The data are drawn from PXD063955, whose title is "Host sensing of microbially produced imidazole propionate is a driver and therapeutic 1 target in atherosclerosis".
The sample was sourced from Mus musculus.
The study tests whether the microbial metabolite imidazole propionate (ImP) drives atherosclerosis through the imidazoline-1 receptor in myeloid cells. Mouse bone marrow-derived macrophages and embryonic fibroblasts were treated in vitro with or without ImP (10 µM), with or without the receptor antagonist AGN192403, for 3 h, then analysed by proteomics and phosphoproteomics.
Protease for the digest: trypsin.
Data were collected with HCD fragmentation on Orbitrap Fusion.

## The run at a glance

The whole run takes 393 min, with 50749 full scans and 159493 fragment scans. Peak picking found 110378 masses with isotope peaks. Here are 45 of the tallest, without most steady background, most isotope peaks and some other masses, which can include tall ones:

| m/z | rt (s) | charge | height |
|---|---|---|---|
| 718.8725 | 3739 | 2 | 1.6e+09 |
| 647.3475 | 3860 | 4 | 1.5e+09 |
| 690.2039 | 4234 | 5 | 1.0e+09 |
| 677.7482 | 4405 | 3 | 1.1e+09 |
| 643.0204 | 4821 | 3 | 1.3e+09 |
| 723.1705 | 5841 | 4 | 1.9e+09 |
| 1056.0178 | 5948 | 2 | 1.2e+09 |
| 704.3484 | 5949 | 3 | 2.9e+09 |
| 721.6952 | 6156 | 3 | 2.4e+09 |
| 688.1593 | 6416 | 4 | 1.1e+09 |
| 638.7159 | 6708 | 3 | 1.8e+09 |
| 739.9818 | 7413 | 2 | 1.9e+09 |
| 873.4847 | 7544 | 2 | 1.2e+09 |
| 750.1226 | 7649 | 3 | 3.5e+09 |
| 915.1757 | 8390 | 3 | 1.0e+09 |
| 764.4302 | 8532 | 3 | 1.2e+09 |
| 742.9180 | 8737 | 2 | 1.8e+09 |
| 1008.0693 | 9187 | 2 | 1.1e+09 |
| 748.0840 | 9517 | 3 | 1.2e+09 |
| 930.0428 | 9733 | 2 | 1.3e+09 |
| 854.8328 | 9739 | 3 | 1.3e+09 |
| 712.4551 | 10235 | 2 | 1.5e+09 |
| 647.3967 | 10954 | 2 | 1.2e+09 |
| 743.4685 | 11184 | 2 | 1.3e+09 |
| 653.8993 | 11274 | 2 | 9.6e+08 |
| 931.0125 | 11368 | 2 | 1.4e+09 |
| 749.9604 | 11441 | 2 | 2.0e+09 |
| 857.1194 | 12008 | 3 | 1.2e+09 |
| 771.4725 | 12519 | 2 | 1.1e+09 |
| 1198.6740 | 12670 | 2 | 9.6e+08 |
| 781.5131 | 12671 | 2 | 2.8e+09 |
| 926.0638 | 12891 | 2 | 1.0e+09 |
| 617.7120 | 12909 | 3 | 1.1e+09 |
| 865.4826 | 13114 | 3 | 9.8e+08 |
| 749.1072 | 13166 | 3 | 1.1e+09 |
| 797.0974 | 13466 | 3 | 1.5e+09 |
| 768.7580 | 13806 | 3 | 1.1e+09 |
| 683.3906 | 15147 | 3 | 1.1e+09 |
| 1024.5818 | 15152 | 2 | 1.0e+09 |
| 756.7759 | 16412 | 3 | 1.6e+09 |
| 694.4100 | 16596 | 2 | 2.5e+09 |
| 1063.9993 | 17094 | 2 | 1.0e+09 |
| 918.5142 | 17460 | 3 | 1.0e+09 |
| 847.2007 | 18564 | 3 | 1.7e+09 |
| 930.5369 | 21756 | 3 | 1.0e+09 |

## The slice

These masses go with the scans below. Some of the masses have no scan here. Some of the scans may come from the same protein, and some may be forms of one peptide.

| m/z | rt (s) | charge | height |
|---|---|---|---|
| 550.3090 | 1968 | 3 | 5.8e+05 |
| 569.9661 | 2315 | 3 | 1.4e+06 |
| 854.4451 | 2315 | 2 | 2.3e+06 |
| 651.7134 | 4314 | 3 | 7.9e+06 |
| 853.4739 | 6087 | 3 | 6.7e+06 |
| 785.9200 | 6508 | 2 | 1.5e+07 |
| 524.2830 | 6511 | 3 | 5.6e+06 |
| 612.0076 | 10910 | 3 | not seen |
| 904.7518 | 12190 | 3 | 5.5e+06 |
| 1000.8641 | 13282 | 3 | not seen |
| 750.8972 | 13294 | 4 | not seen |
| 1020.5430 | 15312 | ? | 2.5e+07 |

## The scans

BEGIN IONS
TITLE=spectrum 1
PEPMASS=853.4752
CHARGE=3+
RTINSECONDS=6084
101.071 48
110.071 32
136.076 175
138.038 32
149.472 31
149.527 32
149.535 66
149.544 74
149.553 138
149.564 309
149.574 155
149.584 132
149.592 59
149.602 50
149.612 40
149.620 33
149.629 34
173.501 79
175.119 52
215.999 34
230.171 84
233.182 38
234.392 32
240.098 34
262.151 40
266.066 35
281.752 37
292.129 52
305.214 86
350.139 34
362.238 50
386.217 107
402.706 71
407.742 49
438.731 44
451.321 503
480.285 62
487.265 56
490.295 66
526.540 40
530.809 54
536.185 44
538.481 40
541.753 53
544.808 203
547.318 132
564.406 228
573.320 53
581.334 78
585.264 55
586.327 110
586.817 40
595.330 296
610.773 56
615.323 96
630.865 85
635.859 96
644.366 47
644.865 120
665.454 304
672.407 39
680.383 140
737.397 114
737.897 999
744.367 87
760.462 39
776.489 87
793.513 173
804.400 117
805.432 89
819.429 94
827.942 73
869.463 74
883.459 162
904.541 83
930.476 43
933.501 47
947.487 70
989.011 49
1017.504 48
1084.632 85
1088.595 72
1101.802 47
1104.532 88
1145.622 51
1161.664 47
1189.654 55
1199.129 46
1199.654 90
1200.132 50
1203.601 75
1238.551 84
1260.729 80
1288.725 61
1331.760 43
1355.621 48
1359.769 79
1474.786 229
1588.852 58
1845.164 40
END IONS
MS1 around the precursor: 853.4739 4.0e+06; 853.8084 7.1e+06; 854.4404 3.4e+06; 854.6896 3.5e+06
Ion assignments: 737.897 (b11^2), 451.321 (y1), 665.454 (y3), 595.330 (b8^2), 1474.786 (b11), 564.406 (y2), 544.808 (b7^2), 136.076 (imm. Y), 793.513 (y4), 883.459 (b13^2), 680.383 (b10^2), 644.865 (b9^2), 586.327 (b8-H2O^2), 635.859 (y8^2), 819.429 (b12^2), 1199.654 (y7), 776.489 (y4-NH3), 305.214 (intact tag), 1084.632 (y6), 904.541 (y5-NH3), 1260.729 (a9), 1359.769 (b10), 1088.595 (b7), 947.487 (b14^2), 480.285 (b6^2), 1288.725 (b9), 1189.654 (b8), 292.129 (internal YQ), 989.011 (b15-H2O^2), 407.742 (b5-NH3^2), 101.071 (imm. Q), 1161.664 (a8), 1331.760 (a10), 586.817 (b8-NH3^2), 672.407 (b3-NH3), 760.462 (b4)
Ranked matches:
1. [TMTpro]-RVEAAQETVADYQQTIK[TMTpro]: 0.99

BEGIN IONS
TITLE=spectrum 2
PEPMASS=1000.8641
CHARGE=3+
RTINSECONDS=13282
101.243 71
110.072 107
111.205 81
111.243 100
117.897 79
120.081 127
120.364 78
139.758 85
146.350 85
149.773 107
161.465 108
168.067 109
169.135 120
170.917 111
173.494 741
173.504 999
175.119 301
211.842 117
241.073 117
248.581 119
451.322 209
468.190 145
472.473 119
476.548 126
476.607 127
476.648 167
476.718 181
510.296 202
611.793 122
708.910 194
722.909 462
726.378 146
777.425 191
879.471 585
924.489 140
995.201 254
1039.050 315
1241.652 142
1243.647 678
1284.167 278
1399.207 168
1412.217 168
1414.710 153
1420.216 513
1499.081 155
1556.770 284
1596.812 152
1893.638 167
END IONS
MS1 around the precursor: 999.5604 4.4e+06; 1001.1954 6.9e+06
Ion assignments: 1243.647 (y11), 879.471 (b14^2), 722.909 (b11^2), 1039.050 (b17^2), 175.119 (y1), 1556.770 (y14), 1284.167 (y24^2), 995.201 (p-NH3^3), 510.296 (b6^2), 777.425 (y7), 924.489 (y8), 120.081 (imm. F)
Ranked matches:
1. [TMTpro]-ETVTQRPGATVPTDFATFPSSAFLR: 0.90

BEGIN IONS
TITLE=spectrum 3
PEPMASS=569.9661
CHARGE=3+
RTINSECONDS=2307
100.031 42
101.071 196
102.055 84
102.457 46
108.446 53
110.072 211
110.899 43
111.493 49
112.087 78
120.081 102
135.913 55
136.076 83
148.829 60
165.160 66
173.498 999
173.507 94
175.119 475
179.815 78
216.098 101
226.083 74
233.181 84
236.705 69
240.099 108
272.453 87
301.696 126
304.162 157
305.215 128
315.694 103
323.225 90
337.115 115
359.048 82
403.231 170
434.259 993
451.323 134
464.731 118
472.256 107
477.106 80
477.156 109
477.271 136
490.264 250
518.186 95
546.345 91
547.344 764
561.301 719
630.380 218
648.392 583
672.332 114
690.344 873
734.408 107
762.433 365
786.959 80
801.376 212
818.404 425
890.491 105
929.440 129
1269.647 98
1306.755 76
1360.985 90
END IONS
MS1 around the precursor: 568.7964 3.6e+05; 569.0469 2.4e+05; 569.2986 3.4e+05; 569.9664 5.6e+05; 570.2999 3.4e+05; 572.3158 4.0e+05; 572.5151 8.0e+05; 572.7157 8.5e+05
Ion assignments: 434.259 (b1), 690.344 (y6), 547.344 (b2), 561.301 (y5), 648.392 (b3), 175.119 (y1), 818.404 (y7), 762.433 (b4), 490.264 (y4), 630.380 (b3-H2O), 801.376 (y7-NH3), 101.071 (imm. Q), 403.231 (y3), 304.162 (y2), 929.440 (y8-NH3), 305.215 (intact tag), 464.731 (y8-H2O^2), 672.332 (y6-H2O), 472.256 (y4-H2O), 890.491 (b5), 216.098 (internal TN), 102.055 (imm. E), 112.087 (imm. R-NH3)
Ranked matches:
1. [TMTpro]-ELTNQQEASVER: 0.99

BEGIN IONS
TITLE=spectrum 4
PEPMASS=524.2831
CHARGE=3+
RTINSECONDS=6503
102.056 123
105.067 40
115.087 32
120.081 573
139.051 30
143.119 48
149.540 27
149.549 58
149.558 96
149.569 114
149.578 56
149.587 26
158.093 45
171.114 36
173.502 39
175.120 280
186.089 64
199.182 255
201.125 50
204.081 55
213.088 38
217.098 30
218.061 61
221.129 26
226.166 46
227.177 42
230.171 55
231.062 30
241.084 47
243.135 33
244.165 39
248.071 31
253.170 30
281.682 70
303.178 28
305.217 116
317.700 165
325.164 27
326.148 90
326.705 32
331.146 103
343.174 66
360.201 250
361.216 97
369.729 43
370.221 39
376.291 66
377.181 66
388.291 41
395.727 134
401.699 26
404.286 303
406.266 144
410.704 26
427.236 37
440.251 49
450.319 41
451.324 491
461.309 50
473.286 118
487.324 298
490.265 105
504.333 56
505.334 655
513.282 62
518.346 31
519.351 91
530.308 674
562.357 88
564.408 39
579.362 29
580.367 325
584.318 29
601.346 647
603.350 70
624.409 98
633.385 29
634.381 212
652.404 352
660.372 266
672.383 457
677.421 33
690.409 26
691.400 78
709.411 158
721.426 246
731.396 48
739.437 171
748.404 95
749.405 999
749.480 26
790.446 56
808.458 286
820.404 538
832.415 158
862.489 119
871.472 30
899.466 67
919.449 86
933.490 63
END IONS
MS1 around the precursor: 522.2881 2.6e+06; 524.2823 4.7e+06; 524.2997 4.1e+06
Ion assignments: 530.308 (y5), 505.334 (b2), 601.346 (y6), 120.081 (imm. F), 672.383 (y7), 652.404 (b3), 404.286 (b1), 487.324 (b2-H2O), 175.120 (y1), 360.201 (y3), 721.426 (b4-H2O), 739.437 (b4), 832.415 (y8), 473.286 (y4), 305.217 (intact tag), 624.409 (a3), 919.449 (y9), 899.466 (b5), 343.174 (y3-NH3), 376.291 (a1), 186.089 (internal GQ), 513.282 (y5-NH3), 143.119 (internal GL-CO), 158.093 (y1-NH3), 171.114 (internal GL), 248.071 (internal SC[Carbamidomethyl]), 871.472 (a5), 584.318 (y6-NH3), 303.178 (y2)
Ranked matches:
1. [TMTpro]-VTFSC[Carbamidomethyl]AAGLGQR: 0.99

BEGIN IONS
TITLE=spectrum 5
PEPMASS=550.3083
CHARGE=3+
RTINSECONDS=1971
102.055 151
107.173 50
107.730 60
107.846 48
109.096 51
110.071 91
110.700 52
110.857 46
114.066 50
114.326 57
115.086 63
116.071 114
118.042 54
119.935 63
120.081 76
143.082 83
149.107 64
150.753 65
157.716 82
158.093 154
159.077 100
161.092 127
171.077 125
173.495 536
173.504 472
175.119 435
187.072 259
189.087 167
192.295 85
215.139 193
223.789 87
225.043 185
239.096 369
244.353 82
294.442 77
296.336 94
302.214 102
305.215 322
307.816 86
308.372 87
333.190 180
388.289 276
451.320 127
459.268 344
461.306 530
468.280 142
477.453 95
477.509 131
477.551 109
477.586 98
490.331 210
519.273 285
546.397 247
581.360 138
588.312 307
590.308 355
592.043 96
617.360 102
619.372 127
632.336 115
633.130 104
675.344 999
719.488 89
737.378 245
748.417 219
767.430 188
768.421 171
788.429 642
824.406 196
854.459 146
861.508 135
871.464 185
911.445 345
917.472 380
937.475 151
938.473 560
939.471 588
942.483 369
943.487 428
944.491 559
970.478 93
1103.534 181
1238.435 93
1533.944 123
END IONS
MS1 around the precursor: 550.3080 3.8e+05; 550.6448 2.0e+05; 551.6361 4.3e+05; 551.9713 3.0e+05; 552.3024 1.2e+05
Ion assignments: 675.344 (y6), 788.429 (y7), 175.119 (y1), 917.472 (y8), 459.268 (y4), 305.215 (intact tag), 588.312 (y5), 546.397 (b2), 748.417 (internal K[TMTpro]GEE), 1103.534 (y10), 768.421 (y11^2), 158.093 (y1-NH3), 102.055 (imm. E), 861.508 (b5), 619.372 (internal K[TMTpro]GE), 302.214 (b3^2)
Ranked matches:
1. IK[TMTpro]GEELSEANVR: 0.99

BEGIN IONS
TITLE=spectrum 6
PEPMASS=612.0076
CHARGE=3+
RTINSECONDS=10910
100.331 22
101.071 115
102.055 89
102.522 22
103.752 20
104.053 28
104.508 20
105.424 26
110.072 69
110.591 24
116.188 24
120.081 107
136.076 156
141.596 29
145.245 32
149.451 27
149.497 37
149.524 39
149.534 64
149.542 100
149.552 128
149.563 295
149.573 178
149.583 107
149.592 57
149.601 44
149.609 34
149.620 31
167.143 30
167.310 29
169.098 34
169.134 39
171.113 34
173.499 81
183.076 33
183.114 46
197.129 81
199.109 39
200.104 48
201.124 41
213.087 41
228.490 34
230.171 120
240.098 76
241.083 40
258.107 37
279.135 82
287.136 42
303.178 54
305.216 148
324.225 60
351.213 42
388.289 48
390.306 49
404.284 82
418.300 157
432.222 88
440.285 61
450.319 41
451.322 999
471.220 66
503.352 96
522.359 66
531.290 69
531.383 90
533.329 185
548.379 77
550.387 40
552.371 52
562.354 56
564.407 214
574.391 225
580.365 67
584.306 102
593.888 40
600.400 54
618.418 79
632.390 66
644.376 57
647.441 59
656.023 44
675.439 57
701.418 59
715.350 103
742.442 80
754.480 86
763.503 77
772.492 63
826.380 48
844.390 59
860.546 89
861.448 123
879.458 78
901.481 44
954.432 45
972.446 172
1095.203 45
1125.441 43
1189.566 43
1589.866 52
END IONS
Ion assignments: 451.322 (y1), 564.407 (y2), 972.446 (b9), 305.216 (intact tag), 101.071 (imm. Q), 715.350 (b7), 584.306 (b6), 102.055 (imm. E), 763.503 (y4), 471.220 (b5), 844.390 (b8), 675.439 (y3-NH3), 826.380 (b8-H2O), 954.432 (b9-H2O), 287.136 (internal SAQ), 104.053 (imm. M)
Ranked matches:
1. SPSAQLMEQVAQLK[TMTpro]: 0.99

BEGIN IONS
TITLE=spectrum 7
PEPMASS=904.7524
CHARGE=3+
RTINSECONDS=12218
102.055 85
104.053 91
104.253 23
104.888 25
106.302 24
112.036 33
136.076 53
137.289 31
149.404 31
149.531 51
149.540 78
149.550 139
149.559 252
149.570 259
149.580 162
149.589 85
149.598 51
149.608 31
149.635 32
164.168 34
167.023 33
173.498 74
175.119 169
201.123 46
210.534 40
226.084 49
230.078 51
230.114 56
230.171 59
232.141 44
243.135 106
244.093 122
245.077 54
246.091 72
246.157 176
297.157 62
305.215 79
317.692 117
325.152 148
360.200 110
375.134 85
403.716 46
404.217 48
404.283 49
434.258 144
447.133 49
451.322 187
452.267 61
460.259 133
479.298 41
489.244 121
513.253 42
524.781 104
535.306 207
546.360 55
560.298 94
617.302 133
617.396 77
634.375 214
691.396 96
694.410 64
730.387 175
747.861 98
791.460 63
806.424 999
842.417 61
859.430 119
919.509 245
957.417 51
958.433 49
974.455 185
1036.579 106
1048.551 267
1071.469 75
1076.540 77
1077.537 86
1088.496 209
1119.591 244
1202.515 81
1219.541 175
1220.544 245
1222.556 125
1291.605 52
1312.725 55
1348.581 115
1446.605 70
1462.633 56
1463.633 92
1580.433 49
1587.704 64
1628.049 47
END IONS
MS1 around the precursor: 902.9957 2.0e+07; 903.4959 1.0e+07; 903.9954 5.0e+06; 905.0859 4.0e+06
Ion assignments: 806.424 (b5), 1048.551 (b7), 1220.544 (y10 iso1), 919.509 (b6), 1119.591 (b8), 634.375 (b3), 1088.496 (y9), 535.306 (b2), 974.455 (y8), 246.157 (y2), 730.387 (y6), 1219.541 (y10), 175.119 (y1), 434.258 (b1), 617.302 (y5), 244.093 (internal NE), 489.244 (y4), 859.430 (y7), 1348.581 (y11), 360.200 (y3), 243.135 (internal LE), 691.396 (b4), 1463.633 (y12 iso1), 104.053 (imm. M), 375.134 (internal MNE), 102.055 (imm. E), 1202.515 (y10-NH3), 305.215 (intact tag), 1071.469 (y9-NH3), 246.091 (internal MN), 1462.633 (y12), 245.077 (internal DE), 230.078 (internal ND), 226.084 (internal NE-H2O), 201.123 (internal TV)
Ranked matches:
1. [TMTpro]-ETVGDLEAMNEMNDELQENAR: 0.99

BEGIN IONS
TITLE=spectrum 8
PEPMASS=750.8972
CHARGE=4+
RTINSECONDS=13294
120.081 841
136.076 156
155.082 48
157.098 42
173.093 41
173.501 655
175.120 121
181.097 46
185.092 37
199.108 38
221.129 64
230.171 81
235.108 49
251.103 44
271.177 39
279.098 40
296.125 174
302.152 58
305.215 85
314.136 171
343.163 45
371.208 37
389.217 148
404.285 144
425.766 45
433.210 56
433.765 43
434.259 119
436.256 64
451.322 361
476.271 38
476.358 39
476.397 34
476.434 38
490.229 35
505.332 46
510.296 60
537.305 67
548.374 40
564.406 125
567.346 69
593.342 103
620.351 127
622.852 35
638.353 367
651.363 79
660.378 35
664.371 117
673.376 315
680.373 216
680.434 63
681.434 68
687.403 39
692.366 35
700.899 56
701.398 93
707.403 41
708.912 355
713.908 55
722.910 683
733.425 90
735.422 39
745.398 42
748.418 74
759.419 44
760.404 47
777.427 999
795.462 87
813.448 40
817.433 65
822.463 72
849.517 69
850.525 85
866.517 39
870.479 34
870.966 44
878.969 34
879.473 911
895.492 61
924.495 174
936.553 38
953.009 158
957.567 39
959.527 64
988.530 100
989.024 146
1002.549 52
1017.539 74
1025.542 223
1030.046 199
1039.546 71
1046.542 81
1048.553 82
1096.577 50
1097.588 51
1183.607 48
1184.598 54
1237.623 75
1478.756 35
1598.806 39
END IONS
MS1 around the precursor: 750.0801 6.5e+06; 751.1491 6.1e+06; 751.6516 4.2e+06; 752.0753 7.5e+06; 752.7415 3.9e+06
The same neutral mass as scan 2, in a different charge state and at about the same time. The peaks in common include scan 2's b6^2, b11^2, b14^2, y1, y7 and y8.
Ion assignments: 777.427 (y7), 879.473 (b14^2), 120.081 (imm. F), 722.910 (b11^2), 673.376 (b10^2), 1025.542 (y9), 680.373 (y6), 1030.046 (b17-H2O^2), 296.125 (internal PTD-H2O), 924.495 (y8), 314.136 (internal PTD), 953.009 (b15^2), 389.217 (y7^2), 989.024 (b16^2 iso1), 175.120 (y1), 434.259 (b1), 664.371 (b10-H2O^2), 593.342 (y5), 988.530 (b16^2), 305.215 (intact tag), 510.296 (b6^2), 433.210 (internal TFPS), 713.908 (b11-H2O^2), 1002.549 (b6-NH3), 1097.588 (y10 iso1), 1096.577 (y10), 155.082 (internal PG), 760.404 (y7-NH3), 181.097 (internal PT-H2O), 343.163 (internal PSSA), 870.966 (b14-NH3^2), 759.419 (y7-H2O), 157.098 (internal PS-CO), 173.093 (internal AT), 813.448 (b13-NH3^2), 735.422 (b4), 271.177 (y2-NH3), 199.108 (internal PT), 185.092 (internal PS), 622.852 (b9^2), 490.229 (internal PSSAF)
Ranked matches:
1. [TMTpro]-ETVTQRPGATVPTDFATFPSSAFLR: 0.99

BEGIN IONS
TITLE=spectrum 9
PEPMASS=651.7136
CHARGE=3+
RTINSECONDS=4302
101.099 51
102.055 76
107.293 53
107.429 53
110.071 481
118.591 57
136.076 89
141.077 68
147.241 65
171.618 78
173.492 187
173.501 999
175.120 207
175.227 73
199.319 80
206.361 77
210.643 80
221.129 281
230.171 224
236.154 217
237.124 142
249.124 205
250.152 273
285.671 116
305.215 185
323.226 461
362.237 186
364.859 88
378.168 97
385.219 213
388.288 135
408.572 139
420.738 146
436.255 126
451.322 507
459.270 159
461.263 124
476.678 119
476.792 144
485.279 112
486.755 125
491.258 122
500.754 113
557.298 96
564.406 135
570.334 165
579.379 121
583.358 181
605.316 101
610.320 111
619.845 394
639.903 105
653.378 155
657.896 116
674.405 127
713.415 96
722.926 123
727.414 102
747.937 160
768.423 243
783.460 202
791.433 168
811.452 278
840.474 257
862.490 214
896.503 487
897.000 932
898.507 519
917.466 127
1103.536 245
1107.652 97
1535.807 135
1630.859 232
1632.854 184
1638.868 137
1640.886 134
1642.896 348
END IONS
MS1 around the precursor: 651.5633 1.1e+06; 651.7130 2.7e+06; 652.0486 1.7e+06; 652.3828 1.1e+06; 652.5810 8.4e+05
Relative to scan 5, this peptide measures about 304.22 Da heavier. Recurring here: that scan's y1, y4, y8, y10 and y11^2.
Ion assignments: 840.474 (b10^2), 1103.536 (y10), 768.423 (y11^2), 175.120 (y1), 783.460 (b9^2), 305.215 (intact tag), 583.358 (b5^2), 747.937 (b8^2), 459.270 (y4), 917.466 (y8), 674.405 (b7-H2O^2), 639.903 (b6^2), 102.055 (imm. E)
Ranked matches:
1. [TMTpro]-IK[TMTpro]GEELSEANVR: 0.90

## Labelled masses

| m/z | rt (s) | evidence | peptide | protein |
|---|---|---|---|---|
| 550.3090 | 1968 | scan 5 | IK[TMTpro]GEELSEANVR | Dctn1 |
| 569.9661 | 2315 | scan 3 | [TMTpro]-ELTNQQEASVER | Dctn1 |
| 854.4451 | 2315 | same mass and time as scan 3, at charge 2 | [TMTpro]-ELTNQQEASVER | Dctn1 |
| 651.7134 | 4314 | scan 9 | [TMTpro]-IK[TMTpro]GEELSEANVR | Dctn1 |
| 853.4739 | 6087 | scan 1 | [TMTpro]-RVEAAQETVADYQQTIK[TMTpro] | Dctn1 |
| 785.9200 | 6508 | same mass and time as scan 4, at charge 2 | [TMTpro]-VTFSC[Carbamidomethyl]AAGLGQR | Dctn1 |
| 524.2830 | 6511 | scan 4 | [TMTpro]-VTFSC[Carbamidomethyl]AAGLGQR | Dctn1 |
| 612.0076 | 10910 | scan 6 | SPSAQLMEQVAQLK[TMTpro] | Dctn1 |
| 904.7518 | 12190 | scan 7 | [TMTpro]-ETVGDLEAMNEMNDELQENAR | Dctn1 |
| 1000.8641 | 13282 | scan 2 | [TMTpro]-ETVTQRPGATVPTDFATFPSSAFLR | Dctn1 |
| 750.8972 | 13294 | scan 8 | [TMTpro]-ETVTQRPGATVPTDFATFPSSAFLR | Dctn1 |
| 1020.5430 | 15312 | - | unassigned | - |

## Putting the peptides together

- Scans 1, 2, 3, 4, 5, 6, 7, 8 and 9: 7 peptides of Dynactin subunit 1 (Dctn1, O08788). These scans cover residues 459-479, 502-518, 533-544, 961-972, 1183-1196, 1212-1236 and 1251-1262 of its 1281 residues.